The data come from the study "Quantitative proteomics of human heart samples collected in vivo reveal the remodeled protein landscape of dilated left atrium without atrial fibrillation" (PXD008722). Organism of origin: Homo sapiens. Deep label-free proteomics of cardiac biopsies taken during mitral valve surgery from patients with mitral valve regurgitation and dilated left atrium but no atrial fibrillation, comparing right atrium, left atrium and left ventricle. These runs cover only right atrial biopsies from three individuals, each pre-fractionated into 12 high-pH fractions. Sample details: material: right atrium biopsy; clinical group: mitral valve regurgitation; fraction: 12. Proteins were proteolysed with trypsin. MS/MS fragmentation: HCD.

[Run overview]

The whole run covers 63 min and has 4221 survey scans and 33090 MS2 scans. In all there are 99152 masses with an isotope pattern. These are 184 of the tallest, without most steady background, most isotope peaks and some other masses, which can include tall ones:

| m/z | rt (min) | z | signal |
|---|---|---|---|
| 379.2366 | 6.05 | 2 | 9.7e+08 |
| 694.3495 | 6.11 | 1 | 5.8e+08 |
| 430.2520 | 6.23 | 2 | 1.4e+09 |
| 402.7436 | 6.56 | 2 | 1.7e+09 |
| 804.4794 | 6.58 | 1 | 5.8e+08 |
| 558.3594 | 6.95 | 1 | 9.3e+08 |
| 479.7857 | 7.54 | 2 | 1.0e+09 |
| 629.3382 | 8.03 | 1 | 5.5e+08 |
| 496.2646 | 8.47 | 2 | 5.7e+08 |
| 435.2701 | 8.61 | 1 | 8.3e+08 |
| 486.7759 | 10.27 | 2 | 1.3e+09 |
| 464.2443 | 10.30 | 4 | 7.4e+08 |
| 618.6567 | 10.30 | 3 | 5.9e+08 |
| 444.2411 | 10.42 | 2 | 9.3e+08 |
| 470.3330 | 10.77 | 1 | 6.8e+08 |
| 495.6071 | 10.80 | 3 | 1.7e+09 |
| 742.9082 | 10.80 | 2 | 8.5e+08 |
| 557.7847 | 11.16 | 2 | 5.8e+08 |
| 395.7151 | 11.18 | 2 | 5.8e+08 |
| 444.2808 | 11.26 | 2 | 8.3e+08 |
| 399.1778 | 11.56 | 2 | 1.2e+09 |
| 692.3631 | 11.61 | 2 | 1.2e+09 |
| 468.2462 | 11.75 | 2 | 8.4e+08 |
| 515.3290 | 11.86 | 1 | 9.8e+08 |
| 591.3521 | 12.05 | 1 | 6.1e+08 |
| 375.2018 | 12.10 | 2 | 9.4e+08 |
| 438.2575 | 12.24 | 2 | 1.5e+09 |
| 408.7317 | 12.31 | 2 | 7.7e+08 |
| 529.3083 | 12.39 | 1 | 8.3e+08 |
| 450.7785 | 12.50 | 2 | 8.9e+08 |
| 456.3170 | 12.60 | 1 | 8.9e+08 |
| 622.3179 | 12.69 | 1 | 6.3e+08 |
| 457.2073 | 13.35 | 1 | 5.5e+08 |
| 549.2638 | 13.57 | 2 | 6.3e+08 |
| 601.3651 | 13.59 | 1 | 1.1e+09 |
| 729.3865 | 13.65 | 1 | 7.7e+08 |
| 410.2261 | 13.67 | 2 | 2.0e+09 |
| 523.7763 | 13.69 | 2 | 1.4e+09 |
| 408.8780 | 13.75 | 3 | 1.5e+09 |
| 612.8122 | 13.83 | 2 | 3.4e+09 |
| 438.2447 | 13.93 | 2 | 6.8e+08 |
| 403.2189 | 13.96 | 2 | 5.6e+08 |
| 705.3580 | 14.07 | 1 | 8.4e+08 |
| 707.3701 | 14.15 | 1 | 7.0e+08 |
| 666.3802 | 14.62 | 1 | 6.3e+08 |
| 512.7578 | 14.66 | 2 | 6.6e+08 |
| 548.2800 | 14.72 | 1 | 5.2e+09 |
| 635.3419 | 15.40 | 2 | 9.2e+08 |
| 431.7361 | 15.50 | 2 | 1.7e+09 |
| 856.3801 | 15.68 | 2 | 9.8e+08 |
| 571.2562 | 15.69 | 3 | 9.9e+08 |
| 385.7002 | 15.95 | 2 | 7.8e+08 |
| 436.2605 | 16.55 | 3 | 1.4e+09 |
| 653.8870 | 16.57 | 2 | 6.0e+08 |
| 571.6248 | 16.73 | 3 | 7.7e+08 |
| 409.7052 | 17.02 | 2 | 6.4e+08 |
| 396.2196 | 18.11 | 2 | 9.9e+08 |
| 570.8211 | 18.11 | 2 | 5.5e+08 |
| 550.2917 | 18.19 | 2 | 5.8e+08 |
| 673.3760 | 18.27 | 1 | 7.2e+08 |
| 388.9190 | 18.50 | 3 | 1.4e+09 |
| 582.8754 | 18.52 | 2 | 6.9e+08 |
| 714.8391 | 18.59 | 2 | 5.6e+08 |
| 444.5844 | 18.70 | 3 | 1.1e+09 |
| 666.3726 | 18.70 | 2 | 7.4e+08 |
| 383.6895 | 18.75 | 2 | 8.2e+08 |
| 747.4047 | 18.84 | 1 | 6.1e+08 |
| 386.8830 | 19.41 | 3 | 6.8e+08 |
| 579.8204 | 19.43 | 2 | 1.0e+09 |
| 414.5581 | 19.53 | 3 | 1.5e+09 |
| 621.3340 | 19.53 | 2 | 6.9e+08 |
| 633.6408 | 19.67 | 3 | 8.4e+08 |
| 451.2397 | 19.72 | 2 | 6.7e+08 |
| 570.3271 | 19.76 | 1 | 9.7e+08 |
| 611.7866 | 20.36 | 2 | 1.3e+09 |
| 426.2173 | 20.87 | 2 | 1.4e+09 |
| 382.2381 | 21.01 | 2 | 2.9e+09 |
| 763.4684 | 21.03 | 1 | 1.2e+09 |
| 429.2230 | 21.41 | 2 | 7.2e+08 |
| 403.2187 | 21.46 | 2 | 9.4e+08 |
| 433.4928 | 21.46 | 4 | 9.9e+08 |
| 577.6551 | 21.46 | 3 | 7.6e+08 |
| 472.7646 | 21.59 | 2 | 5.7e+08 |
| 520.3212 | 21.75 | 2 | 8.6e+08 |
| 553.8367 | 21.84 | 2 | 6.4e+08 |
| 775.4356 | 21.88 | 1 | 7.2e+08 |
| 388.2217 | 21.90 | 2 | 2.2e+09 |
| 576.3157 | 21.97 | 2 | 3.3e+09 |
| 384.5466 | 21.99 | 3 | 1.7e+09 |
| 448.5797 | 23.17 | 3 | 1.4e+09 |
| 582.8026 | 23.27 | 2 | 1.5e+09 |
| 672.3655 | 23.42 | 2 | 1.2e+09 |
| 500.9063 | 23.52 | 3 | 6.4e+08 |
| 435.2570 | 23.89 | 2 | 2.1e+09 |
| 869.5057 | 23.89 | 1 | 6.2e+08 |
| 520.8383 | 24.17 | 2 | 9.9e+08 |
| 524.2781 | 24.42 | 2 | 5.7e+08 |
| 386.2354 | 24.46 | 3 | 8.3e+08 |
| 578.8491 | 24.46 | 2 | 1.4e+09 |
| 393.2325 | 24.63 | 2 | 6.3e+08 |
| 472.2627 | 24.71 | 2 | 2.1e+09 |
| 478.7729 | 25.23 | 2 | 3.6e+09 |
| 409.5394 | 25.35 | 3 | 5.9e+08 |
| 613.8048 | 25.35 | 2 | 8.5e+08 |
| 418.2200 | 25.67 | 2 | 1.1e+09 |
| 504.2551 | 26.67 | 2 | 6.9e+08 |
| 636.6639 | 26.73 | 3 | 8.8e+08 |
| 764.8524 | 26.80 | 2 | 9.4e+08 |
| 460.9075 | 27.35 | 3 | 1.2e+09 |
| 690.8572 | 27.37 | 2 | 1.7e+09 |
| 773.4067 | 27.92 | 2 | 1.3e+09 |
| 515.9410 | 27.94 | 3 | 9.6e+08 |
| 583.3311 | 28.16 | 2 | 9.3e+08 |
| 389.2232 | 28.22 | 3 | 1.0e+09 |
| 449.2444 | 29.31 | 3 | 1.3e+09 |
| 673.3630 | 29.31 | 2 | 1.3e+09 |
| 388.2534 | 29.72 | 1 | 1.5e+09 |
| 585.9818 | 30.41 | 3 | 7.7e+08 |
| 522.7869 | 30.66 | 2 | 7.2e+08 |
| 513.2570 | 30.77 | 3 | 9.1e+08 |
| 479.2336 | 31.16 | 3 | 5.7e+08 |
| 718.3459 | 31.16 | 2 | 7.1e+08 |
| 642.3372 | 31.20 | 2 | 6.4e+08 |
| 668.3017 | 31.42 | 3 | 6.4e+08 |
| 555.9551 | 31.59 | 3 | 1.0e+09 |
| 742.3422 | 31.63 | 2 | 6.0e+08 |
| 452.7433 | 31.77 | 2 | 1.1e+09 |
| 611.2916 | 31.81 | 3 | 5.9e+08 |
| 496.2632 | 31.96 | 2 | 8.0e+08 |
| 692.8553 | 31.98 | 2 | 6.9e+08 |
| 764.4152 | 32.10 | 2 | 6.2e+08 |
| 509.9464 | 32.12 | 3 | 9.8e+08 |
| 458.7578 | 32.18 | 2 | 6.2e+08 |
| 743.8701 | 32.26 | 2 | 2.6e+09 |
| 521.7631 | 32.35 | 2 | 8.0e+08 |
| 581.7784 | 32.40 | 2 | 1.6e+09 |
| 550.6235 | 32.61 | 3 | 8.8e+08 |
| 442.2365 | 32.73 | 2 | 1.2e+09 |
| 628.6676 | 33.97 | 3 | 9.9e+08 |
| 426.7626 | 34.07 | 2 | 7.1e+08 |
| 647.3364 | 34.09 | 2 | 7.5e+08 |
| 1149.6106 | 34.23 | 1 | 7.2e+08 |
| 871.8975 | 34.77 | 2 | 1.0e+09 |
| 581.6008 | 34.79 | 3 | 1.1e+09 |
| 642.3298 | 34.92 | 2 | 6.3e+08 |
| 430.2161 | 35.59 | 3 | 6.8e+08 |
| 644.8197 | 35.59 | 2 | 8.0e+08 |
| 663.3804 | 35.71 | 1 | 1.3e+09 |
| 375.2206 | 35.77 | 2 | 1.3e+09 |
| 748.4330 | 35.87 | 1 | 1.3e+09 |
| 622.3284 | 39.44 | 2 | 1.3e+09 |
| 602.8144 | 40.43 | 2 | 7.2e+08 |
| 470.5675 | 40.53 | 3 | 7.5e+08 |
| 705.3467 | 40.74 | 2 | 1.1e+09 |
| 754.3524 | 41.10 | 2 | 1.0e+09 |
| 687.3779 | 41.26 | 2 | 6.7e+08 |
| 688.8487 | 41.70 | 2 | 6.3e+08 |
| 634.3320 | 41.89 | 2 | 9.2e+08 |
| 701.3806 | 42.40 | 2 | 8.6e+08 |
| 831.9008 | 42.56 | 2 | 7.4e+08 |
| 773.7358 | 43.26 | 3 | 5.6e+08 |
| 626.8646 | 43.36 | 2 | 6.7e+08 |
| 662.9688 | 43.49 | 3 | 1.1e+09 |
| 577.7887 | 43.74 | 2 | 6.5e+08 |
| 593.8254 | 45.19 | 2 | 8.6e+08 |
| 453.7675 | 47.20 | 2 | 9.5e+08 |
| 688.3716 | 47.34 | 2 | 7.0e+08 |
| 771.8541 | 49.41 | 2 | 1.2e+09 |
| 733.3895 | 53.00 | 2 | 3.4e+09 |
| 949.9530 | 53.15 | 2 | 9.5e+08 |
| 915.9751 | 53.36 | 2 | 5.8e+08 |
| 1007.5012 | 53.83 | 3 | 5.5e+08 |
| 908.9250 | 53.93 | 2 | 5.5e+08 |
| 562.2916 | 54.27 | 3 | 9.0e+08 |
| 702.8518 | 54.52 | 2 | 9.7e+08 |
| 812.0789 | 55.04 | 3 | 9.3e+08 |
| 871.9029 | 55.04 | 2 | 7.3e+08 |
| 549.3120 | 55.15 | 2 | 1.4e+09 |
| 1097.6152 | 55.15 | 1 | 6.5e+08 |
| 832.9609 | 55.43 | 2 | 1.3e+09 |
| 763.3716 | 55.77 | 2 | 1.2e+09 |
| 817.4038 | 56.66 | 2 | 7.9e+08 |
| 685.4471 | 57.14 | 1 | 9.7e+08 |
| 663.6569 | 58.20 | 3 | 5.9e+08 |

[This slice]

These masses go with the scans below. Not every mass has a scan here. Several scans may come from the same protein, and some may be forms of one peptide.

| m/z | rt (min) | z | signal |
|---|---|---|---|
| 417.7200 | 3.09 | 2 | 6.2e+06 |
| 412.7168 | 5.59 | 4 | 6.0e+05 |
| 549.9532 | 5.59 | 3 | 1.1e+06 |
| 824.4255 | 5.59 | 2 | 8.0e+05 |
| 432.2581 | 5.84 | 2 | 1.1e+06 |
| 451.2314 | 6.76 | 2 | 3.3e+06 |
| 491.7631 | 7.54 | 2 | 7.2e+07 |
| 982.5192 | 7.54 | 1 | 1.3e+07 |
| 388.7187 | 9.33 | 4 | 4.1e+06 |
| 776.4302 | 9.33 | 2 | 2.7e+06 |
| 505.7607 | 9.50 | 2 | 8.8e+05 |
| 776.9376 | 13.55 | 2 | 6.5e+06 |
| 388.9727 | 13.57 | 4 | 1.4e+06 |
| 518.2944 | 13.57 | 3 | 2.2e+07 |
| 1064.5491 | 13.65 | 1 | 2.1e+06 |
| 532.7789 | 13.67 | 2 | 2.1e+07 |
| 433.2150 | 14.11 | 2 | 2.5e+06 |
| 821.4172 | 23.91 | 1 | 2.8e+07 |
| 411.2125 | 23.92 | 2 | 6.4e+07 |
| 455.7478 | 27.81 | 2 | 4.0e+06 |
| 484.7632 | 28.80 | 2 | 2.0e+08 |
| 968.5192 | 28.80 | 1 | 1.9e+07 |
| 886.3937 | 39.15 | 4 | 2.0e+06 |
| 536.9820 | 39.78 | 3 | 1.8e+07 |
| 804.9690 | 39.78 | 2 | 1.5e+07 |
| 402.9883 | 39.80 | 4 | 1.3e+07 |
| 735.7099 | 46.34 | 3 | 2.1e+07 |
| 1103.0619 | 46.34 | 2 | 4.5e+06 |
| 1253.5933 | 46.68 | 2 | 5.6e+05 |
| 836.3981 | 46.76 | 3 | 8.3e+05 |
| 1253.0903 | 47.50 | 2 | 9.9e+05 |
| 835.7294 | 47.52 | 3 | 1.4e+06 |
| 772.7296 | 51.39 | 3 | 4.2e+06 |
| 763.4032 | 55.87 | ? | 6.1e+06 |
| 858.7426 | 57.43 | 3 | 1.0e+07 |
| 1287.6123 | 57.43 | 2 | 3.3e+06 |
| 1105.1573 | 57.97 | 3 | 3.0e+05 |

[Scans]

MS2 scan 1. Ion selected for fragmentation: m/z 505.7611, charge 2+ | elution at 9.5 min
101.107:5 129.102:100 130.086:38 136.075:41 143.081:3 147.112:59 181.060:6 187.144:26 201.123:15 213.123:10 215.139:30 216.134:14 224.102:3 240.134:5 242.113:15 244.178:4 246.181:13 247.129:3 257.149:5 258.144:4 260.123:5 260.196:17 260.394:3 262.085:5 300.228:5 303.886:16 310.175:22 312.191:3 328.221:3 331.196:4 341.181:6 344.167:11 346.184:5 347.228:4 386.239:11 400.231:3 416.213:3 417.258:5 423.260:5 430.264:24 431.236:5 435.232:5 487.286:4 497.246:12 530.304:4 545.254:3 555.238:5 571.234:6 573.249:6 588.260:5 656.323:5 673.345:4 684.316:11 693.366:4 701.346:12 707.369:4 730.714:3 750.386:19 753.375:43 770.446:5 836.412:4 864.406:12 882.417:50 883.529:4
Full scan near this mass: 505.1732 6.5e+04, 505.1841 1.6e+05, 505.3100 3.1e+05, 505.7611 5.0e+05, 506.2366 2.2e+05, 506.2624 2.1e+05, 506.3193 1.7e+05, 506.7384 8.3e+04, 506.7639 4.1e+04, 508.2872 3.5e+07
Peptide matches:
#1 KETS[+27.9949]NLYK (80%)
#2 KET[+27.9949]SNLYK (5%)
Identified fragments for the leading candidate: 101.107: a1, 129.102: y1-H2O, 130.086: y1-NH3, 136.075: imm Y, 147.112: y1, 240.134: b2-H2O, 258.144: b2, 310.175: y2, 331.196: a3, 341.181: b3-H2O, 423.260: y3, 497.246: parent-NH3^2, 571.234: b5-NH3, 588.260: b5, 673.345: a6, 684.316: b6-NH3, 701.346: b6, 753.375: y6, 836.412: a7, 864.406: b7, 882.417: y7

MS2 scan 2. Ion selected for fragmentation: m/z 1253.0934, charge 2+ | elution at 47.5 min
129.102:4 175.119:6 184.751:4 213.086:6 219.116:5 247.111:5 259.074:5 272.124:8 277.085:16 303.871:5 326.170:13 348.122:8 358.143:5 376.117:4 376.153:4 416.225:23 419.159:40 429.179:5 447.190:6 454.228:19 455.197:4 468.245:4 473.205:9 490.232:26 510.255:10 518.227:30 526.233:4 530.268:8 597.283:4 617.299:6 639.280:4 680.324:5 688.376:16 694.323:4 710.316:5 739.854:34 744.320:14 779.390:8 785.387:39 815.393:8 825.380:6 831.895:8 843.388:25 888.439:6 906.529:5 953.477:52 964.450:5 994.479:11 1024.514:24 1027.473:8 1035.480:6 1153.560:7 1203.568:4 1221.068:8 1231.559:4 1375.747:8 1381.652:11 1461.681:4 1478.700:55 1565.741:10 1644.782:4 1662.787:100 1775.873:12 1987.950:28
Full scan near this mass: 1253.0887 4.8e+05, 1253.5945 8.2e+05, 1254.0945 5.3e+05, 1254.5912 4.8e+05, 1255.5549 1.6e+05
Peptide matches:
#1 AAEM[+15.9949]VPDLPSPPMEAPAPASNPSGR (99%)
Identified fragments: 175.119: y1, 213.086: internal PD, 219.116: internal M[+15.9949]V-CO, 247.111: internal M[+15.9949]V, 259.074: internal EM[+15.9949]-H2O, 272.124: b3, 277.085: internal EM[+15.9949], 326.170: internal PDL, 348.122: internal AEM[+15.9949], 358.143: internal PME, 376.153: internal EM[+15.9949]V, 416.225: y4, 419.159: b4, 429.179: internal PMEA, 447.190: internal AEM[+15.9949]V, 454.228: b5-CH4SO, 455.197: internal PPME, 473.205: internal EM[+15.9949]VP, 490.232: a5, 510.255: internal PDLPS, 518.227: b5, 526.233: internal PPMEA, 530.268: y5, 617.299: y6, 639.280: internal PSPPME, 739.854: y15^2, 779.390: b8-CH4SO, 785.387: y8, 815.393: a8, 825.380: b8-H2O, 831.895: y17^2, 843.388: b8, 888.439: y18^2, 953.477: y10, 994.479: y20^2, 1024.514: y11, 1027.473: b10, 1153.560: y12, 1203.568: b12-H2O, 1381.652: y14, 1461.681: y15-NH3, 1478.700: y15, 1565.741: y16, 1644.782: y17-H2O, 1662.787: y17, 1775.873: y18, 1987.950: y20

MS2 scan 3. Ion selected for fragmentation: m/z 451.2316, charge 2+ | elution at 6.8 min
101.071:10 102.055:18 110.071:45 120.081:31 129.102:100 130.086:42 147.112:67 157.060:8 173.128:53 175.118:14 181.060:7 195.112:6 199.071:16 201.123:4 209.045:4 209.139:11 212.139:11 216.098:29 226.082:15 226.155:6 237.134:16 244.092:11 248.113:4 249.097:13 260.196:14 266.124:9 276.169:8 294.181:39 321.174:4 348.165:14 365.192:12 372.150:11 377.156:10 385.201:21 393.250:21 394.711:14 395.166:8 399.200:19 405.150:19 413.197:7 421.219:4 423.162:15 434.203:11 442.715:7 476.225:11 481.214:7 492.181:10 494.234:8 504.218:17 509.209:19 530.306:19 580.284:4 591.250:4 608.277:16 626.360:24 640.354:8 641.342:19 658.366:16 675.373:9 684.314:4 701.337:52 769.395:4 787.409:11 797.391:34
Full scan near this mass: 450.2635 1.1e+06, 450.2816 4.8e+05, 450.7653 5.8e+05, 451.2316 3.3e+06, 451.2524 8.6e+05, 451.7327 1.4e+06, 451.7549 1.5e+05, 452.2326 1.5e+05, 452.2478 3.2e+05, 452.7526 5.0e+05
Peptide matches: not identified

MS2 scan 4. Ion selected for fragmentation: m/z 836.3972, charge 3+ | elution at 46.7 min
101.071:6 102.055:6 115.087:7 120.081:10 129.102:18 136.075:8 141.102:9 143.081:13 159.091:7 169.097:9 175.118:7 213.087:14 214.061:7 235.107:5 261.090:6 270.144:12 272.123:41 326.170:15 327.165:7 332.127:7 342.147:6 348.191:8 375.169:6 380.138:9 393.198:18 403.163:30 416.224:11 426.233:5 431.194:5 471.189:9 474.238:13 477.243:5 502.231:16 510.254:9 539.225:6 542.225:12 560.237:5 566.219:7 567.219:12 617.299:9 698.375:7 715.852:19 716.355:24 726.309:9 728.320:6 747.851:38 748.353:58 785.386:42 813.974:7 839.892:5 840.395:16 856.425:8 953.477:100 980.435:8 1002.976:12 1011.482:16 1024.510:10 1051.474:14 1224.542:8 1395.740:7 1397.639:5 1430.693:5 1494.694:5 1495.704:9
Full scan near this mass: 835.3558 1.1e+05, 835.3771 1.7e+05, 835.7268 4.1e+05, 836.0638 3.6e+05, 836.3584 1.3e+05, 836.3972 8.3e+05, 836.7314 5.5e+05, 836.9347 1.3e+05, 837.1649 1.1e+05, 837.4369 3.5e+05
Peptide matches:
#1 AAEMVPDLPSPPM[+15.9949]EAPAPASNPSGR with an M+2 precursor (90%)
#2 AAEMVPDLPSPP[+15.9949]MEAPAPASNPSGR with an M+2 precursor (5%)
Identified fragments for the leading candidate: 102.055: imm E, 115.087: a2, 141.102: internal AP-CO, 143.081: b2, 169.097: internal AP, 175.118: y1, 213.087: internal PD, 261.090: internal EM, 272.123: b3, 326.170: internal PDL, 327.165: internal APAS, 332.127: internal AEM, 342.147: internal PPM[+15.9949], 375.169: a4, 393.198: y8^2, 403.163: b4, 416.224: y4, 431.194: internal AEMV, 471.189: internal PPM[+15.9949]E, 474.238: a5, 477.243: y10^2, 502.231: b5, 510.254: internal PDLPS, 542.225: internal PPM[+15.9949]EA, 617.299: y6, 715.852: y15-CH4SO^2, 716.355: y15-CH4SO^2 iso1, 747.851: y15^2, 748.353: y15^2 iso1, 785.386: y8, 839.892: y17^2, 840.395: y17^2 iso1, 856.425: y9, 953.477: y10, 1011.482: b10, 1024.510: y11, 1397.639: y14, 1430.693: y15-CH4SO, 1494.694: y15, 1495.704: y15 iso1

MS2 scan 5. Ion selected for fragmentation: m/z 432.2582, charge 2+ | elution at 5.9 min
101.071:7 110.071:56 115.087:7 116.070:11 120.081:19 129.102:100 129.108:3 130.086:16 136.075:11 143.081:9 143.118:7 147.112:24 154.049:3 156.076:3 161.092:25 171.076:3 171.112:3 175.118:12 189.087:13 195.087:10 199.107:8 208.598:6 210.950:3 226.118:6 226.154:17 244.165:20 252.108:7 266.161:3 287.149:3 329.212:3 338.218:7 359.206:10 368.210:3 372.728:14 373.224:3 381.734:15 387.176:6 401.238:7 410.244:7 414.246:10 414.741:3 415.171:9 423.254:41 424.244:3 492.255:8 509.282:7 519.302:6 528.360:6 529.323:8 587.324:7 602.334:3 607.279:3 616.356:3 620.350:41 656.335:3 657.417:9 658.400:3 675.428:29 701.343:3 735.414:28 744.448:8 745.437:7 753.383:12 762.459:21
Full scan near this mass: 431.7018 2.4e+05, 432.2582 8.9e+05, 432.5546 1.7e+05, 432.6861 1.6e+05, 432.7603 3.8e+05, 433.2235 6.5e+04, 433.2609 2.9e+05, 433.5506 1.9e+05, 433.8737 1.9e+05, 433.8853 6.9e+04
Peptide matches:
#1 TSFRKPK (99%)
Identified fragments: 120.081: imm F, 129.102: y1-H2O, 130.086: y1-NH3, 147.112: y1, 161.092: a2, 171.076: b2-H2O, 189.087: b2, 226.154: y2-H2O, 244.165: y2, 338.218: y5^2, 359.206: b6^2, 372.728: y6-H2O^2, 373.224: y6-NH3^2, 381.734: y6^2, 423.254: parent-H2O^2, 492.255: b4, 519.302: internal SFRK, 528.360: y4, 529.323: internal FRKP, 602.334: b5-H2O, 620.350: b5, 658.400: y5-NH3, 675.428: y5, 744.448: y6-H2O, 745.437: y6-NH3, 762.459: y6

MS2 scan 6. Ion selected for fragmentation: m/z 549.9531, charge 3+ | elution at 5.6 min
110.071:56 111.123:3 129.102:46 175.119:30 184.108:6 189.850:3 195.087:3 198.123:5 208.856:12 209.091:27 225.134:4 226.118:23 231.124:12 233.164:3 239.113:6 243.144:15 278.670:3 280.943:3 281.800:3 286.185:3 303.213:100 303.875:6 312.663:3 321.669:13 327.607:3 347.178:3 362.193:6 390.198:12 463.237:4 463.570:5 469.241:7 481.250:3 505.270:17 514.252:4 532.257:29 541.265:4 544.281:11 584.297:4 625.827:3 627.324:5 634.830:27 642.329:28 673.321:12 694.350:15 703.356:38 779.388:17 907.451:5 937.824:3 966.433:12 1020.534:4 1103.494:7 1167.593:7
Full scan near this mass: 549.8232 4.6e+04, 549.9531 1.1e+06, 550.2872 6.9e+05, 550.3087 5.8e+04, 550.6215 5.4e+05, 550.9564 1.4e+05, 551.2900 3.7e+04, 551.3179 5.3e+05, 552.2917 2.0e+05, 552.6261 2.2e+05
Peptide matches:
#1 NKHTFLQHHSDKR (99%)
Identified fragments: 110.071: imm H, 175.119: y1, 225.134: b2-H2O, 226.118: b2-NH3, 239.113: internal HT, 243.144: b2, 286.185: y2-NH3, 303.213: y2, 312.663: y5-H2O^2, 321.669: y5^2, 362.193: b3-H2O, 390.198: y6^2, 463.237: b4-H2O, 469.241: y11^3, 481.250: b4, 505.270: y4, 544.281: parent-NH3^3, 584.297: y9^2, 625.827: y10-H2O^2, 634.830: y10^2, 642.329: y5, 673.321: b11^2, 694.350: y11-H2O^2, 703.356: y11^2, 779.388: y6, 907.451: y7, 1020.534: y8, 1167.593: y9

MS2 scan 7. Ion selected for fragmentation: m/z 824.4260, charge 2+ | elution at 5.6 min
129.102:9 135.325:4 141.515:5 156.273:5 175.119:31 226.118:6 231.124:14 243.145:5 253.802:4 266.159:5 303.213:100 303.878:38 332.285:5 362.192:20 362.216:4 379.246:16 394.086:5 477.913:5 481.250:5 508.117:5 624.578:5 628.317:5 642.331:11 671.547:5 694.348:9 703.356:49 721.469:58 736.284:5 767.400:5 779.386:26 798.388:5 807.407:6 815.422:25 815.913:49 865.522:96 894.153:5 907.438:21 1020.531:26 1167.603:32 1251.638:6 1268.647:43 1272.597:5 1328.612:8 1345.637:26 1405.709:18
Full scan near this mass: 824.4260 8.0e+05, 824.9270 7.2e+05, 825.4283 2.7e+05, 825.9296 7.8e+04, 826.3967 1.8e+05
Same neutral mass as scan 6, at another charge and at about the same time. Recurring here: scan 6's b4, y1, y2, y5, y6, y8, y9 and y11^2.
Peptide matches:
#1 NKHTFLQHHSDKR (99%)
Identified fragments: 175.119: y1, 226.118: b2-NH3, 243.145: b2, 266.159: internal KH, 303.213: y2, 362.192: b3-H2O, 481.250: b4, 628.317: b5, 642.331: y5, 694.348: y11-H2O^2, 703.356: y11^2, 767.400: y12^2, 779.386: y6, 815.422: parent-H2O^2, 815.913: parent-NH3^2, 1020.531: y8, 1167.603: y9, 1268.647: y10, 1328.612: b11-NH3, 1345.637: b11, 1405.709: y11

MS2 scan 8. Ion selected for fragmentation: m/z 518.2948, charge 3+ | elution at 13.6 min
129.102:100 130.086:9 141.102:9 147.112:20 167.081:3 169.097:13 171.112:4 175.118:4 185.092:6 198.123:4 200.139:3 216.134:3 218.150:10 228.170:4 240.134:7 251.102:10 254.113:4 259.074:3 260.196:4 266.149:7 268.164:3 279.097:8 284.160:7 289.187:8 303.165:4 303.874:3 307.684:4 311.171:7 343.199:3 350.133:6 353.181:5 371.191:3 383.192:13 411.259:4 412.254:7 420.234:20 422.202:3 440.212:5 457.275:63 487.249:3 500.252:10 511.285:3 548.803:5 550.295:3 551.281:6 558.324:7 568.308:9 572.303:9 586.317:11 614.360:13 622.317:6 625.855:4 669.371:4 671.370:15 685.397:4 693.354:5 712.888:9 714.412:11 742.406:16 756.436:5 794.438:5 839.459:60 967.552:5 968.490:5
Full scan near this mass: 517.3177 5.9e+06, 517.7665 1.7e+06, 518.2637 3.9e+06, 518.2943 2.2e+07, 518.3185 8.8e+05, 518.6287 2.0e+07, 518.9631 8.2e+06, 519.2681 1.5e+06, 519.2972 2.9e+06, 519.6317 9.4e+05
Peptide matches:
#1 KSSPSVKPAVDPAAAK (99%)
Identified fragments: 129.102: y1-H2O, 130.086: y1-NH3, 141.102: internal PA-CO, 147.112: y1, 167.081: internal SP-H2O, 169.097: internal PA, 171.112: internal AV, 185.092: internal SP, 198.123: b2-H2O, 200.139: y2-H2O, 216.134: b2, 218.150: y2, 228.170: internal VK, 240.134: internal PAA, 266.149: internal PSV-H2O, 268.164: internal PAV, 284.160: internal PSV, 289.187: y3, 303.165: b3, 311.171: internal PAAA, 343.199: y4-NH3, 371.191: internal SPSV, 383.192: b4-NH3, 412.254: internal PSVK, 420.234: y9^2, 457.275: y5, 487.249: b5, 548.803: b11^2, 551.281: internal PAVDPA, 558.324: a6, 568.308: b6-H2O, 572.303: y6, 586.317: b6, 625.855: y13^2, 669.371: y14^2, 671.370: y7, 712.888: y15^2, 714.412: b7, 742.406: y8, 794.438: b8-NH3, 839.459: y9, 967.552: y10

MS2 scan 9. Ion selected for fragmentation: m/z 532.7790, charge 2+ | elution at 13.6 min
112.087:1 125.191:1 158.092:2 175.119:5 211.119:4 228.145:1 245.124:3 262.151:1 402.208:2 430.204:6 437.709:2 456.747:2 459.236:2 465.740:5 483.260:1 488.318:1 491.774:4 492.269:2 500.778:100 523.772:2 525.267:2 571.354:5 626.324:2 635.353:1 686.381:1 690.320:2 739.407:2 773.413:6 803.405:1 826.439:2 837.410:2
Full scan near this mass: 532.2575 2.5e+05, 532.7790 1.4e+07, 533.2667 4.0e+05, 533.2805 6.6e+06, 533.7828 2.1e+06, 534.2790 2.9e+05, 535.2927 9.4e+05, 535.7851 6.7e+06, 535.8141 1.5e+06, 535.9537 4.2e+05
Peptide matches:
#1 ARSDM[+15.9949]LLSR (99%)
Identified fragments: 112.087: imm R-NH3, 158.092: y1-NH3, 175.119: y1, 211.119: b2-NH3, 228.145: b2, 245.124: y2-NH3, 262.151: y2, 402.208: b7^2, 430.204: b4, 488.318: y4, 500.778: parent-CH4SO^2, 523.772: parent-H2O^2, 571.354: y5-CH4SO, 626.324: b6-CH4SO, 635.353: y5, 686.381: y6-CH4SO, 690.320: b6, 739.407: b7-CH4SO, 773.413: y7-CH4SO, 803.405: b7, 826.439: b8-CH4SO, 837.410: y7

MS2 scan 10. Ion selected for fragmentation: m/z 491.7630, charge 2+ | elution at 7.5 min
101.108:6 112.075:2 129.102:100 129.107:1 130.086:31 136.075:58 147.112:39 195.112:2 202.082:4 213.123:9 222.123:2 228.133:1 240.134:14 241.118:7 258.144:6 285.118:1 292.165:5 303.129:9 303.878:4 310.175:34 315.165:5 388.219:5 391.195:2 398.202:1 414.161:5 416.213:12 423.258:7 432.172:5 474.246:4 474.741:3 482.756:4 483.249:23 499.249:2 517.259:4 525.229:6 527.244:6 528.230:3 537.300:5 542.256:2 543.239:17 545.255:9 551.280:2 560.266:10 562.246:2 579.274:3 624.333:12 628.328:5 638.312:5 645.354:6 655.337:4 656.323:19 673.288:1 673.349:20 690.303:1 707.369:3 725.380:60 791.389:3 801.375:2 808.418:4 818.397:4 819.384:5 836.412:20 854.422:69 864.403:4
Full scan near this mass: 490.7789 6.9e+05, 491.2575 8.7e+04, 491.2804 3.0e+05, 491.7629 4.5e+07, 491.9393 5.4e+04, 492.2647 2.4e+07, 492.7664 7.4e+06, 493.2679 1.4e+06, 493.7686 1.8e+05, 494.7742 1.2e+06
Peptide matches:
#1 KETSNLYK (99%)
Identified fragments: 101.108: a1, 129.102: y1-H2O, 130.086: y1-NH3, 136.075: imm Y, 147.112: y1, 202.082: internal SN, 228.133: internal NL, 240.134: b2-H2O, 241.118: b2-NH3, 258.144: b2, 285.118: internal TSN-H2O, 292.165: y2-H2O, 303.129: internal TSN, 310.175: y2, 315.165: internal SNL, 391.195: internal NLY, 416.213: internal TSNL, 423.258: y3, 432.172: internal ETSN, 482.756: parent-H2O^2, 483.249: parent-NH3^2, 537.300: y4, 542.256: b5-H2O, 543.239: b5-NH3, 560.266: b5, 624.333: y5, 645.354: a6, 655.337: b6-H2O, 656.323: b6-NH3, 673.349: b6, 707.369: y6-H2O, 725.380: y6, 808.418: a7, 818.397: b7-H2O, 819.384: b7-NH3, 836.412: b7, 854.422: y7

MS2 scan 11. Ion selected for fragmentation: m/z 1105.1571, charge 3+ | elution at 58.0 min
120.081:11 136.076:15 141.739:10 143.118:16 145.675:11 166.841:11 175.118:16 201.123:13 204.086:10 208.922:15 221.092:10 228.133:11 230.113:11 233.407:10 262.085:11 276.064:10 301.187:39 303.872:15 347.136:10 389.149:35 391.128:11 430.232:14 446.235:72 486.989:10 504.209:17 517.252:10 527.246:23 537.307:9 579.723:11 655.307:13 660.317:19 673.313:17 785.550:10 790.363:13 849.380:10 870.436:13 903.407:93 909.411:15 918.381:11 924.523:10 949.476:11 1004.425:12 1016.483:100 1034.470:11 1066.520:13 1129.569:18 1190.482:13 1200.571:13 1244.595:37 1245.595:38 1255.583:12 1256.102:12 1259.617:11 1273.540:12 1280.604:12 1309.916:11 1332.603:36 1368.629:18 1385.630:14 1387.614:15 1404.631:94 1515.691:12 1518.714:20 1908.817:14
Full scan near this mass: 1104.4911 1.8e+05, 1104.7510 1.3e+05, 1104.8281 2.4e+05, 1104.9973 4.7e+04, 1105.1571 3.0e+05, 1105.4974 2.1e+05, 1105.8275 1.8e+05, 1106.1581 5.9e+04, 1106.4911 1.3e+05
Peptide matches:
#1 ATDGSLQSEDWTLNM[+15.9949]EIC[+57.0215]DIINETEEGPK with an M+2 precursor (80%)
#2 ATDGSLQSEDWTLN[+0.9840]M[+15.9949]EIC[+57.0215]DIINETEEGPK with an M+1 precursor (10%)
Identified fragments for the leading candidate: 201.123: internal SL, 228.133: internal LN, 262.085: internal NM[+15.9949], 276.064: internal C[+57.0215]D, 301.187: y3, 389.149: internal IC[+57.0215]D, 391.128: internal NM[+15.9949]E, 430.232: y4, 504.209: internal LNM[+15.9949]E, 527.246: b6-H2O, 655.307: b7-H2O, 660.317: y6, 673.313: b7, 903.407: y8, 1004.425: b10, 1016.483: y9, 1129.569: y10, 1190.482: b11, 1244.595: y11, 1245.595: y11 iso1, 1273.540: b12-H2O, 1387.614: b13-NH3, 1404.631: b13

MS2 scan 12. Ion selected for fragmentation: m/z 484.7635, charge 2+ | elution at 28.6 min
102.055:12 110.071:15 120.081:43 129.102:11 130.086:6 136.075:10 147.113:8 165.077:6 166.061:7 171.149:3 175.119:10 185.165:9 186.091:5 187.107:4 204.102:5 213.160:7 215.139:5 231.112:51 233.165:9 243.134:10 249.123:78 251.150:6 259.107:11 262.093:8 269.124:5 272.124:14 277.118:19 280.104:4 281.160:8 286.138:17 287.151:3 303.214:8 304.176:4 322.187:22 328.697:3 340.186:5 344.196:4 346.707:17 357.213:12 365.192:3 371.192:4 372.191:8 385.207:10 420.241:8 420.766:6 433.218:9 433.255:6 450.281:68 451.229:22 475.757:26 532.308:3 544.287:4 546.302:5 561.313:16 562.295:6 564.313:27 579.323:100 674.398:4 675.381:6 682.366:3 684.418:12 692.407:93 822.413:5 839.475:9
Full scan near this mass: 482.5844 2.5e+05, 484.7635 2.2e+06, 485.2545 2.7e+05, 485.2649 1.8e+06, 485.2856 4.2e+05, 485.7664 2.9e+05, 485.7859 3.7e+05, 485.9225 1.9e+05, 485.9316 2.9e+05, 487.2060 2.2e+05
Peptide matches:
#1 EFLEFRK (99%)
Identified fragments: 102.055: a1, 120.081: imm F, 129.102: y1-H2O, 130.086: y1-NH3, 147.113: y1, 215.139: internal LE-CO, 243.134: internal LE, 249.123: a2, 259.107: b2-H2O, 277.118: b2, 281.160: y4-H2O^2, 303.214: y2, 304.176: internal FR, 346.707: y5^2, 372.191: b3-H2O, 420.241: y6^2, 433.218: internal EFR, 433.255: y3-NH3, 450.281: y3, 475.757: parent-H2O^2, 546.302: internal LEFR, 561.313: y4-H2O, 562.295: y4-NH3, 579.323: y4, 674.398: y5-H2O, 675.381: y5-NH3, 692.407: y5, 822.413: b6, 839.475: y6

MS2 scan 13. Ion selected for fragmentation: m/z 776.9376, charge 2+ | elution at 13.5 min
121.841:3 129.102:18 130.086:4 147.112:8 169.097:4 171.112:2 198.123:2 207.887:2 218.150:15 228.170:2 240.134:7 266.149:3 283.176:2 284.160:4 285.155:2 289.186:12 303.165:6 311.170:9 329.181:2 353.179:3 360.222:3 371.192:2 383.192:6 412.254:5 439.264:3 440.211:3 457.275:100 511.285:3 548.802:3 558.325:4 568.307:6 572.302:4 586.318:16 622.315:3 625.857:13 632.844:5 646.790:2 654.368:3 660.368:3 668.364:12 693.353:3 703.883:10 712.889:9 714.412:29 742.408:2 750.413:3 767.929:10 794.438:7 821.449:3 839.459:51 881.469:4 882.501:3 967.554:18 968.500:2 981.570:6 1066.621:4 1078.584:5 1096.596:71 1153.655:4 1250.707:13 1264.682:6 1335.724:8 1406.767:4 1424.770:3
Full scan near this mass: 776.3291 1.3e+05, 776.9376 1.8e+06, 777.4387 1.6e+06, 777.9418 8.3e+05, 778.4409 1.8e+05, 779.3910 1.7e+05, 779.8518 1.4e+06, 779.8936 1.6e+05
The same neutral mass as scan 8, at another charge and at about the same time. The peaks in common include scan 8's y3, y5, y6, y8, y9, y10, y13^2 and y15^2.
Peptide matches:
#1 KSSPSVKPAVDPAAAK (99%)
Identified fragments: 129.102: y1-H2O, 130.086: y1-NH3, 147.112: y1, 169.097: internal PA, 171.112: internal AV, 198.123: b2-H2O, 218.150: y2, 228.170: internal VK, 240.134: internal PAA, 266.149: internal PSV-H2O, 284.160: internal PSV, 285.155: b3-H2O, 289.186: y3, 303.165: b3, 311.170: internal PAAA, 360.222: y4, 371.192: internal SPSV, 383.192: b4-NH3, 412.254: internal PSVK, 457.275: y5, 548.802: b11^2, 558.325: a6, 568.307: b6-H2O, 572.302: y6, 586.318: b6, 625.857: y13^2, 632.844: b13^2, 660.368: y14-H2O^2, 668.364: b14^2, 703.883: b15^2, 712.889: y15^2, 714.412: b7, 742.408: y8, 767.929: parent-H2O^2, 794.438: b8-NH3, 821.449: y9-H2O, 839.459: y9, 882.501: b9, 967.554: y10, 981.570: b10, 1066.621: y11, 1078.584: b11-H2O, 1096.596: b11, 1153.655: y12, 1250.707: y13, 1264.682: b13, 1335.724: b14, 1406.767: b15, 1424.770: y15

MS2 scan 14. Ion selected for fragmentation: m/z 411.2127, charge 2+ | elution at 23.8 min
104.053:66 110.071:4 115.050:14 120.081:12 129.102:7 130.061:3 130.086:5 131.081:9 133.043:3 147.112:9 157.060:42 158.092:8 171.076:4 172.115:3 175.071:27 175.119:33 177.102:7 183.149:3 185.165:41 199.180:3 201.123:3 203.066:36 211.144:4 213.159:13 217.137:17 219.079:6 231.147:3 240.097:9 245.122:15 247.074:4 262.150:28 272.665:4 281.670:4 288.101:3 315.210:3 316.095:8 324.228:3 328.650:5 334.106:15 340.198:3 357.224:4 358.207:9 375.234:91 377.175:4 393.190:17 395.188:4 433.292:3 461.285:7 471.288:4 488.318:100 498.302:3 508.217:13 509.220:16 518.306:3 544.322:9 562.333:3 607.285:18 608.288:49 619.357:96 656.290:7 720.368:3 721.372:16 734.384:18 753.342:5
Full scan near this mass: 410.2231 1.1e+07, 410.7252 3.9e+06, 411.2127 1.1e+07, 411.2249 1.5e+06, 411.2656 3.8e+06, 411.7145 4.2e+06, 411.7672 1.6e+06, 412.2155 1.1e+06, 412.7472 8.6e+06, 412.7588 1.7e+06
Against scan 9, the neutral mass is about 243.13 Da lighter. Recurring here: that scan's y1, y2 and y4.
Peptide matches:
#1 SDMLLSR (99%)
Identified fragments: 104.053: imm M, 158.092: y1-NH3, 175.071: a2, 175.119: y1, 201.123: internal LS, 203.066: b2, 219.079: internal DM-CO, 245.122: y2-NH3, 247.074: internal DM, 262.150: y2, 316.095: b3-H2O, 334.106: b3, 357.224: y3-H2O, 358.207: y3-NH3, 375.234: y3, 471.288: y4-NH3, 488.318: y4, 619.357: y5, 734.384: y6

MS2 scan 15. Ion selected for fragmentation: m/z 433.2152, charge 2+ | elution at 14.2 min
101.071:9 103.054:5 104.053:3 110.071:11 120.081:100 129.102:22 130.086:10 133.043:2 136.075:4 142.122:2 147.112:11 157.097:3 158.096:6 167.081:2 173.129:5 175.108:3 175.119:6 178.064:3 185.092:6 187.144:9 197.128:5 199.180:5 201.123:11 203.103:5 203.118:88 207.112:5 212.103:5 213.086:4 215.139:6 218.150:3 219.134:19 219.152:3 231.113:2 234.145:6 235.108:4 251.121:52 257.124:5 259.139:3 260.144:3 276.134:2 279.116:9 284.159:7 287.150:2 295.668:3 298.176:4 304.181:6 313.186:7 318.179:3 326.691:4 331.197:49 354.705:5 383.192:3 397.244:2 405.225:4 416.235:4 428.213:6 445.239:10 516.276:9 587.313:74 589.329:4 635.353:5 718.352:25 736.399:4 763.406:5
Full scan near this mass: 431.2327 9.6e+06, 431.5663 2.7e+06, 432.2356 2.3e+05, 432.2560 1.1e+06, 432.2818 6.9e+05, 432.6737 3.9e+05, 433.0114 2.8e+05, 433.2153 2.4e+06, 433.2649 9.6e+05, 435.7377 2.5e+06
Peptide matches:
#1 FMAANPSK (99%)
Identified fragments: 104.053: imm M, 120.081: imm F, 129.102: y1-H2O, 130.086: y1-NH3, 147.112: y1, 157.097: internal PS-CO, 167.081: internal PS-H2O, 185.092: internal PS, 212.103: internal NP, 234.145: y2, 251.121: a2, 257.124: internal AAN, 279.116: b2, 313.186: y3-H2O, 331.197: y3, 428.213: y4-NH3, 445.239: y4, 516.276: y5, 587.313: y6, 718.352: y7

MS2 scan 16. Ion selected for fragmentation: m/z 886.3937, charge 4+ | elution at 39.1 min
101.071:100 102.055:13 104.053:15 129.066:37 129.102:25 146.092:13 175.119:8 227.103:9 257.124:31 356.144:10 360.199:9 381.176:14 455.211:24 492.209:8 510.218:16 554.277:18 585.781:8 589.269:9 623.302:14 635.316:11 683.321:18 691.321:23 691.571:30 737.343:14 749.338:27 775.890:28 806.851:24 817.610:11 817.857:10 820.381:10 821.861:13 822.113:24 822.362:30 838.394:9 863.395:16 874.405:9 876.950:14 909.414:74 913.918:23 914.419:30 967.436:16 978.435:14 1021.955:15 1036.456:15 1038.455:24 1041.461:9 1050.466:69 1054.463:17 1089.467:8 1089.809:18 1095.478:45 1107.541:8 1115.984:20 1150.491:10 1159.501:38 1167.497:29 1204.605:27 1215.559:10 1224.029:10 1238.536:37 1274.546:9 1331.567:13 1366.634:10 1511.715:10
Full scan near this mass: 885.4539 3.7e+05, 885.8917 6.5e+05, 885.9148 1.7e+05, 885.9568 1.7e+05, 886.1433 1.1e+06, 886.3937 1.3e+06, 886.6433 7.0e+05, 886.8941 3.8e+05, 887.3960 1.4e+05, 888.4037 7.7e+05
Peptide matches:
#1 GAQPGPEELNTESMGSETLDMKAEEPEEGHQGR with an M+2 precursor (99%)
Identified fragments: 101.071: a2, 102.055: imm E, 104.053: imm M, 129.066: b2, 175.119: y1, 227.103: internal PE, 257.124: b3, 356.144: internal PEE, 360.199: y3, 381.176: internal PGPE, 455.211: y8^2, 510.218: internal PGPEE, 554.277: y5, 623.302: internal PGPEEL, 683.321: y6, 749.338: y13^2, 806.851: y14^2, 821.861: y30^4, 822.113: y30^4 iso1, 822.362: y30^4 iso2, 863.395: y15^2, 909.414: y8, 913.918: y16^2, 914.419: y16^2 iso1, 978.435: y17^2, 1021.955: y18^2, 1038.455: y9, 1041.461: y19-H2O^2, 1050.466: y19^2, 1095.478: y30^3, 1115.984: y20^2, 1159.501: y21^2, 1167.497: y10, 1224.029: y22^2, 1238.536: y11, 1274.546: y23^2, 1331.567: y24^2, 1366.634: y12

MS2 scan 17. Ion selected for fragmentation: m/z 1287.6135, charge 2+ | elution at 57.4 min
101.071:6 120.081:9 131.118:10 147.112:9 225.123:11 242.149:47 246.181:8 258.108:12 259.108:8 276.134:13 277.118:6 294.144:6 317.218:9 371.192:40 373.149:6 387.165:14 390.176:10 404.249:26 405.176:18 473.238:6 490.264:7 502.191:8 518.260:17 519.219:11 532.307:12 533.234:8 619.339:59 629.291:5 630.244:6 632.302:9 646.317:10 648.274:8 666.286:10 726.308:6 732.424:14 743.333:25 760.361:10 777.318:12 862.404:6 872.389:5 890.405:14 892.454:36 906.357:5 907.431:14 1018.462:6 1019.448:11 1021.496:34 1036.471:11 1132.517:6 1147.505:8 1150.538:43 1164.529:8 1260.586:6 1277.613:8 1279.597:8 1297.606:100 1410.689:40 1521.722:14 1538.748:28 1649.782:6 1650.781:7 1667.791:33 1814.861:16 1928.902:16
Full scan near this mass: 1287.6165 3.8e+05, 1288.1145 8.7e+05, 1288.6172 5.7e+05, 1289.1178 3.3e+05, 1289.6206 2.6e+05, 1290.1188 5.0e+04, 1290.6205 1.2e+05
Peptide matches:
#1 LQEFQNFEQIFEEC[+57.0215]ISQSAVK (99%)
Identified fragments: 101.071: imm Q, 120.081: imm F, 147.112: y1, 225.123: b2-NH3, 242.149: b2, 246.181: y2, 258.108: internal QE, 259.108: internal EF-H2O, 276.134: internal FQ, 277.118: internal EF, 317.218: y3, 371.192: b3, 387.165: internal QEF-H2O, 390.176: internal FQN, 404.249: y4, 405.176: internal QEF, 490.264: a4, 518.260: b4, 519.219: internal EFQN, 532.307: y5, 533.234: internal QEFQ, 619.339: y6, 629.291: b5-NH3, 646.317: b5, 732.424: y7, 743.333: b6-NH3, 760.361: b6, 890.405: b7-NH3, 892.454: y8, 907.431: b7, 1018.462: b8-H2O, 1019.448: b8-NH3, 1021.496: y9, 1036.471: b8, 1147.505: b9-NH3, 1150.538: y10, 1164.529: b9, 1260.586: b10-NH3, 1277.613: b10, 1279.597: y11-H2O, 1297.606: y11, 1410.689: y12, 1521.722: y13-NH3, 1538.748: y13, 1649.782: y14-H2O, 1650.781: y14-H2O iso1, 1667.791: y14, 1814.861: y15, 1928.902: y16

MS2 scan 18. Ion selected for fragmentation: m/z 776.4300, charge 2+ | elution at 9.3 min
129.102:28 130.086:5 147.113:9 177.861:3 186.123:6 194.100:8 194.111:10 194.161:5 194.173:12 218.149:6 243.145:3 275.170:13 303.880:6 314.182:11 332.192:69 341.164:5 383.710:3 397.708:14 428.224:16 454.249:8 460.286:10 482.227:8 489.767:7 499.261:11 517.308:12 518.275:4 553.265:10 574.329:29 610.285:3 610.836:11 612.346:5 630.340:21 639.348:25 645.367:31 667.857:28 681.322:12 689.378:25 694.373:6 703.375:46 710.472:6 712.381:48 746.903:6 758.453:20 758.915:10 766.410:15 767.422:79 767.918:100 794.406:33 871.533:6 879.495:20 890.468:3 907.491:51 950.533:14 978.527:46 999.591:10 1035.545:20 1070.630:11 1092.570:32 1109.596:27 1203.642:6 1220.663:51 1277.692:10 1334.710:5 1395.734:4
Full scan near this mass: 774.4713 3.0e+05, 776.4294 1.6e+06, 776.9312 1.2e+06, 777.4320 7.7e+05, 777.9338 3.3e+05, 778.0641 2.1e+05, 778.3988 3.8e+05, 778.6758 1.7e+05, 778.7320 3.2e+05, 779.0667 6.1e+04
Peptide matches:
#1 RMGHAGAIIAGGKGGAK (99%)
Identified fragments: 129.102: y1-H2O, 130.086: y1-NH3, 147.113: y1, 186.123: internal GK, 218.149: y2, 243.145: internal GGK, 275.170: y3, 314.182: y4-H2O, 332.192: y4, 397.708: b8^2, 454.249: b9^2, 460.286: y5, 482.227: b4, 489.767: b10^2, 517.308: y6, 518.275: b11^2, 553.265: b5, 574.329: y7, 610.285: b6, 610.836: b13^2, 630.340: b14-H2O^2, 639.348: b14^2, 645.367: y8, 667.857: b15^2, 681.322: b7, 694.373: b16-H2O^2, 703.375: b16^2, 758.453: y9, 766.410: a8, 767.422: parent-H2O^2, 767.918: parent-NH3^2, 794.406: b8, 871.533: y10, 879.495: a9, 890.468: b9-NH3, 907.491: b9, 950.533: a10, 978.527: b10, 999.591: y12, 1035.545: b11, 1070.630: y13, 1092.570: b12, 1203.642: b13-NH3, 1220.663: b13, 1277.692: b14, 1334.710: b15

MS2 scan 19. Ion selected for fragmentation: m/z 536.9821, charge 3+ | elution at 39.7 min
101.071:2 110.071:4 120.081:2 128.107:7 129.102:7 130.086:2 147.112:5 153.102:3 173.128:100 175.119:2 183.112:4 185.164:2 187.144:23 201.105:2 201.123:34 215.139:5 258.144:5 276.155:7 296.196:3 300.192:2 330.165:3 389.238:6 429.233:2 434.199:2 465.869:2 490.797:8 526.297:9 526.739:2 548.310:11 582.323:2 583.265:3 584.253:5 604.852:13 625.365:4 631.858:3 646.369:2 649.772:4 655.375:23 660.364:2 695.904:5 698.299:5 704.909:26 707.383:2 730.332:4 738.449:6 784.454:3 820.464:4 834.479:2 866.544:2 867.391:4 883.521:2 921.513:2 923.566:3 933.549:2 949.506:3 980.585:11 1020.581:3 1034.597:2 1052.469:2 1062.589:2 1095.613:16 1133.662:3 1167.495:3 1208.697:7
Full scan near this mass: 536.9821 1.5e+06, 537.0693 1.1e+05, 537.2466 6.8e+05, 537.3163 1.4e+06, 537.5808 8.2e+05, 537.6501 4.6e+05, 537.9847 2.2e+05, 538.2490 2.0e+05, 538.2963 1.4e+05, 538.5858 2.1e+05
Peptide matches:
#1 SIVTLDGGKLVHLQ[+0.9840]K (99%)
Identified fragments: 110.071: imm H, 129.102: y1-H2O, 130.086: y1-NH3, 147.112: y1, 173.128: a2, 183.112: b2-H2O, 187.144: internal TL-CO, 201.123: b2, 215.139: internal TL, 258.144: y2-H2O, 276.155: y2, 300.192: b3, 330.165: internal TLD, 389.238: y3, 429.233: internal VTLD, 490.797: y9^2, 526.297: y4, 548.310: y10^2, 604.852: y11^2, 625.365: y5, 646.369: y12-H2O^2, 655.375: y12^2, 695.904: y13-H2O^2, 704.909: y13^2, 738.449: y6, 866.544: y7, 923.566: y8, 980.585: y9, 1095.613: y10, 1208.697: y11

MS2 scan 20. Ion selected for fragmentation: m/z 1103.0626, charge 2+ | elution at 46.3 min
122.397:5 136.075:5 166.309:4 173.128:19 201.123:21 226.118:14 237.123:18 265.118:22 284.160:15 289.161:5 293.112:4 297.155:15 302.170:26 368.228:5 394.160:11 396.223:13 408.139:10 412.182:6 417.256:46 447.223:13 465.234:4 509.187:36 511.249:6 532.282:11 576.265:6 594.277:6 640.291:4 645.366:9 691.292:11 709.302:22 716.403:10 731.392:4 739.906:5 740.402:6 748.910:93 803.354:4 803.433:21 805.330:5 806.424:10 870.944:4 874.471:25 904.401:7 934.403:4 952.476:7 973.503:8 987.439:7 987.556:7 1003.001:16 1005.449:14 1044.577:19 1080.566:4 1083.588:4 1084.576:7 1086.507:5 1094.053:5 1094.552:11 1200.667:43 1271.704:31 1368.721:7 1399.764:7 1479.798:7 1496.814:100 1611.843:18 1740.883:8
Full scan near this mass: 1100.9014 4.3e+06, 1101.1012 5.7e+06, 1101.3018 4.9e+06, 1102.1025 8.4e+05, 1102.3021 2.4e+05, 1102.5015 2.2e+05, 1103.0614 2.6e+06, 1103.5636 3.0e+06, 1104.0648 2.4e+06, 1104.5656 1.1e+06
Peptide matches:
#1 TVTYEDPQAVGGLASALDNRK (99%)
Identified fragments: 136.075: imm Y, 173.128: a2, 201.123: b2, 226.118: internal PQ, 237.123: internal TY-CO, 265.118: internal TY, 284.160: b3-H2O, 293.112: internal YE, 297.155: internal PQA, 302.170: b3, 394.160: internal TYE, 396.223: internal PQAV, 408.139: internal YED, 412.182: internal DPQA, 417.256: y3, 447.223: b4-H2O, 465.234: b4, 509.187: internal TYED, 532.282: y4, 576.265: b5-H2O, 594.277: b5, 645.366: y5, 691.292: b6-H2O, 709.302: b6, 716.403: y6, 739.906: y15-H2O^2, 740.402: y15-NH3^2, 748.910: y15^2, 803.433: y7, 806.424: y16^2, 870.944: y17^2, 874.471: y8, 952.476: y18^2, 987.439: b9-H2O, 987.556: y9, 1003.001: y19^2, 1005.449: b9, 1044.577: y10, 1083.588: y11-H2O, 1084.576: y11-NH3, 1086.507: b10-H2O, 1094.053: parent-H2O^2, 1094.552: parent-NH3^2, 1200.667: y12, 1271.704: y13, 1399.764: y14, 1479.798: y15-NH3, 1496.814: y15, 1611.843: y16, 1740.883: y17

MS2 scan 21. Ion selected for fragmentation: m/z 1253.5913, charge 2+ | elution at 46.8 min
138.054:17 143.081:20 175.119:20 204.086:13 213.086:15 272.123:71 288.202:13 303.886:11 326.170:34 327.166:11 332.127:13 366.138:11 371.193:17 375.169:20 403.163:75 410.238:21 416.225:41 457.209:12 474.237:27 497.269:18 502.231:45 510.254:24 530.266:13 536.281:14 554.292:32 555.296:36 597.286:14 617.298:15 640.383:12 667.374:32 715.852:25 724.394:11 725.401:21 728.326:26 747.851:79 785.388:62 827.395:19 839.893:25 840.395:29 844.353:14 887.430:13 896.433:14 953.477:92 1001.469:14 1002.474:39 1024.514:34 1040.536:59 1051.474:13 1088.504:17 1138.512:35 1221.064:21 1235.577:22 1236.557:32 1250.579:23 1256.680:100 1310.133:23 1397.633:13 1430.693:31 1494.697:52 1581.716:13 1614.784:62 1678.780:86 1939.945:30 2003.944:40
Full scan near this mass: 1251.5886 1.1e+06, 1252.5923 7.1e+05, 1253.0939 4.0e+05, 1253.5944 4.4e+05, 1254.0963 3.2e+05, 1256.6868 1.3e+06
Peptide matches:
#1 AAEMVPDLPSPPM[+15.9949]EAPAPASNPSGR with an M+1 precursor (90%)
#2 AAEMVPDLPSPP[+15.9949]MEAPAPASNPSGR with an M+1 precursor (5%)
Identified fragments for the leading candidate: 143.081: b2, 175.119: y1, 213.086: internal PD, 272.123: b3, 326.170: internal PDL, 327.166: internal APAS, 332.127: internal AEM, 375.169: a4, 403.163: b4, 416.225: y4, 457.209: internal EMVP, 474.237: a5, 502.231: b5, 510.254: internal PDLPS, 530.266: y5, 617.298: y6, 715.852: y15-CH4SO^2, 747.851: y15^2, 785.388: y8, 827.395: b8, 839.893: y17^2, 840.395: y17^2 iso1, 887.430: y18-H2O^2, 896.433: y18^2, 953.477: y10, 1002.474: y20^2, 1024.514: y11, 1397.633: y14, 1430.693: y15-CH4SO, 1494.697: y15, 1581.716: y16, 1614.784: y17-CH4SO, 1678.780: y17, 1939.945: y20-CH4SO, 2003.944: y20

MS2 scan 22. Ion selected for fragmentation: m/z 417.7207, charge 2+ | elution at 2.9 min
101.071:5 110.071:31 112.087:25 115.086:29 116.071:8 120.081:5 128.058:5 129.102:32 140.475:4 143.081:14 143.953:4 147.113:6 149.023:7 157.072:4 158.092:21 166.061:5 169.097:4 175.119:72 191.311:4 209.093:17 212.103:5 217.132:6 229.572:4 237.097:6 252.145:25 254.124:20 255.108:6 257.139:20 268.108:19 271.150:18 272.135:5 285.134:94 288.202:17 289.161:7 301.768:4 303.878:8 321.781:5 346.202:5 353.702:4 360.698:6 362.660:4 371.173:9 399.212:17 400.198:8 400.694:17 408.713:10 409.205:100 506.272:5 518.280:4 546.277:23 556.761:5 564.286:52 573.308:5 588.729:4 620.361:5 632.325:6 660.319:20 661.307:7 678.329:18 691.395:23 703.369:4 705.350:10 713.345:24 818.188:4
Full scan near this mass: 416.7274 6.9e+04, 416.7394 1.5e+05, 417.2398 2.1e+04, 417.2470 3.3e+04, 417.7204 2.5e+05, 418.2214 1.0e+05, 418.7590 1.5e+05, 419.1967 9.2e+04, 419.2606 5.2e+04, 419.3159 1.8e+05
Peptide matches: no reliable match

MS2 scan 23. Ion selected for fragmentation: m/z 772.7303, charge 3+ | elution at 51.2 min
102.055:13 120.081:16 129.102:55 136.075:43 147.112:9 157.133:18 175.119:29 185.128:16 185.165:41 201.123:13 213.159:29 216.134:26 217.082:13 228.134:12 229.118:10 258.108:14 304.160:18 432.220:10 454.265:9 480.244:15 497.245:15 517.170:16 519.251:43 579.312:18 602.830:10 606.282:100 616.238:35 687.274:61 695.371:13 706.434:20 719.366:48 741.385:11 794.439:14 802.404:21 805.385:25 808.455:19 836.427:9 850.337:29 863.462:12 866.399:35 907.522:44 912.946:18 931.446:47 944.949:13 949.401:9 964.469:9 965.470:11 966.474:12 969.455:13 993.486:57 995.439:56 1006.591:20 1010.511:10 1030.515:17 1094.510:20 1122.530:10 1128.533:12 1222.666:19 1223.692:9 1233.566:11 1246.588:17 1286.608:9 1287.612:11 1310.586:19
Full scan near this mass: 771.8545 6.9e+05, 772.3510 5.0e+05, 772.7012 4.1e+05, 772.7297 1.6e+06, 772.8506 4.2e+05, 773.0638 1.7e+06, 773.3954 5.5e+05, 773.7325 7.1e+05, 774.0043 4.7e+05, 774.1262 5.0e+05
Peptide matches:
#1 VLSKPPEGVVSEVEM[+15.9949]LSSQER (99%)
Identified fragments: 102.055: imm E, 175.119: y1, 185.165: a2, 201.123: internal LS, 213.159: b2, 216.134: internal SK, 217.082: internal SE, 229.118: internal EV, 258.108: internal QE, 304.160: y2, 432.220: y3, 454.265: b9^2, 480.244: internal PPEGV, 519.251: y4, 579.312: internal PPEGVV, 602.830: b12-H2O^2, 606.282: y5, 719.366: y6, 802.404: y7-CH4SO, 808.455: b8, 866.399: y7, 907.522: b9, 912.946: y17-CH4SO^2, 931.446: y8-CH4SO, 944.949: y17^2, 995.439: y8, 1006.591: b10, 1030.515: y9-CH4SO, 1094.510: y9, 1222.666: b12, 1246.588: y11-CH4SO, 1310.586: y11

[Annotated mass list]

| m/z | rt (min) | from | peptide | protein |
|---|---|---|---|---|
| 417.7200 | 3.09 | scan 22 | unknown | - |
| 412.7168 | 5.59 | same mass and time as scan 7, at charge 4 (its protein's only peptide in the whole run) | NKHTFLQHHSDKR | PDGFRB (rests on one peptide) |
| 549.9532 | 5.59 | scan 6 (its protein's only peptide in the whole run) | NKHTFLQHHSDKR | PDGFRB (rests on one peptide) |
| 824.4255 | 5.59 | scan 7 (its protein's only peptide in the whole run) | NKHTFLQHHSDKR | PDGFRB (rests on one peptide) |
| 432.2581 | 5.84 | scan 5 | TSFRKPK | AKAP12 |
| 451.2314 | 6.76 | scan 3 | unknown | - |
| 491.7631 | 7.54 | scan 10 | KETSNLYK | NIPSNAP2 (or a close relative) |
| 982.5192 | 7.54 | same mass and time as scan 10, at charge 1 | KETSNLYK | NIPSNAP2 (or a close relative) |
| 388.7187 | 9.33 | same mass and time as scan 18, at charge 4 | RMGHAGAIIAGGKGGAK | SUCLG1 |
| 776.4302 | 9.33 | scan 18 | RMGHAGAIIAGGKGGAK | SUCLG1 |
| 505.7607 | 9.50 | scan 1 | KETS[+27.9949]NLYK (site uncertain) | NIPSNAP2 (or a close relative) |
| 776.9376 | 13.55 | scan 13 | KSSPSVKPAVDPAAAK | CIAPIN1 |
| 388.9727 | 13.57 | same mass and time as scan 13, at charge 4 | KSSPSVKPAVDPAAAK | CIAPIN1 |
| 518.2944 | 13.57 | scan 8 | KSSPSVKPAVDPAAAK | CIAPIN1 |
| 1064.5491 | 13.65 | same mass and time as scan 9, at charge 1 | ARSDM[+15.9949]LLSR | NIPSNAP2 |
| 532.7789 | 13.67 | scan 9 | ARSDM[+15.9949]LLSR | NIPSNAP2 |
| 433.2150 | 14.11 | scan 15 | FMAANPSK | SCN5A (or a close relative) |
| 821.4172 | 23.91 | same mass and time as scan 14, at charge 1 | SDMLLSR | NIPSNAP2 |
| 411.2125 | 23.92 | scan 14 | SDMLLSR | NIPSNAP2 |
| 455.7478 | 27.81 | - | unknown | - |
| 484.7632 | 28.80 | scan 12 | EFLEFRK | NIPSNAP2 |
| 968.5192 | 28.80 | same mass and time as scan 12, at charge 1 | EFLEFRK | NIPSNAP2 |
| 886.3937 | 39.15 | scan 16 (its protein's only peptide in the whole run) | GAQPGPEELNTESMGSETLDMKAEEPEEGHQGR with an M+2 precursor | SRL (rests on one peptide) |
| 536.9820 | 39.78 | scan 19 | SIVTLDGGKLVHLQ[+0.9840]K | FABP3 |
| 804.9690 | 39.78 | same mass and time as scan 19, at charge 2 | SIVTLDGGKLVHLQ[+0.9840]K | FABP3 |
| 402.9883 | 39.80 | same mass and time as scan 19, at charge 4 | SIVTLDGGKLVHLQ[+0.9840]K | FABP3 |
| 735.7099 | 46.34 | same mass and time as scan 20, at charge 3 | TVTYEDPQAVGGLASALDNRK | TOM1L2 |
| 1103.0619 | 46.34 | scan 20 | TVTYEDPQAVGGLASALDNRK | TOM1L2 |
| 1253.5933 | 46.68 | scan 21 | AAEMVPDLPSPPM[+15.9949]EAPAPASNPSGR with an M+1 precursor (site uncertain) | TOM1L2 |
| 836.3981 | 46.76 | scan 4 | AAEMVPDLPSPPM[+15.9949]EAPAPASNPSGR with an M+2 precursor (site uncertain) | TOM1L2 |
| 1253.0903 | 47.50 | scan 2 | AAEM[+15.9949]VPDLPSPPMEAPAPASNPSGR | TOM1L2 |
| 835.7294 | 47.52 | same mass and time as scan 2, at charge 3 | AAEM[+15.9949]VPDLPSPPMEAPAPASNPSGR | TOM1L2 |
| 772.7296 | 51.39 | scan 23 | VLSKPPEGVVSEVEM[+15.9949]LSSQER | AKAP12 |
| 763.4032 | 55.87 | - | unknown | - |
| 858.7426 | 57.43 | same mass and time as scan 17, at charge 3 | LQEFQNFEQIFEEC[+57.0215]ISQSAVK | MFN1 |
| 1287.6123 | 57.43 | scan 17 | LQEFQNFEQIFEEC[+57.0215]ISQSAVK | MFN1 |
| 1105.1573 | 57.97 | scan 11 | ATDGSLQSEDWTLNM[+15.9949]EIC[+57.0215]DIINETEEGPK with an M+2 precursor (uncertain) | TOM1L2 |

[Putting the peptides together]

- Scans 1, 9, 10, 12 and 14: 4 peptides of Protein NipSnap homolog 2 (NIPSNAP2, O75323). These scans cover residues 68-75 and 149-164 of its 286 residues. 1 of the peptides could also come from a close relative.
- Scans 2, 4, 11, 20 and 21: 3 peptides of TOM1-like protein 2 (TOM1L2, Q6ZVM7). These scans cover residues 20-48, 401-421 and 470-494 of its 507 residues.
- Scans 5 and 23: 2 peptides of A-kinase anchor protein 12 (AKAP12, Q02952). These scans cover residues 311-317 and 488-508 of its 1782 residues.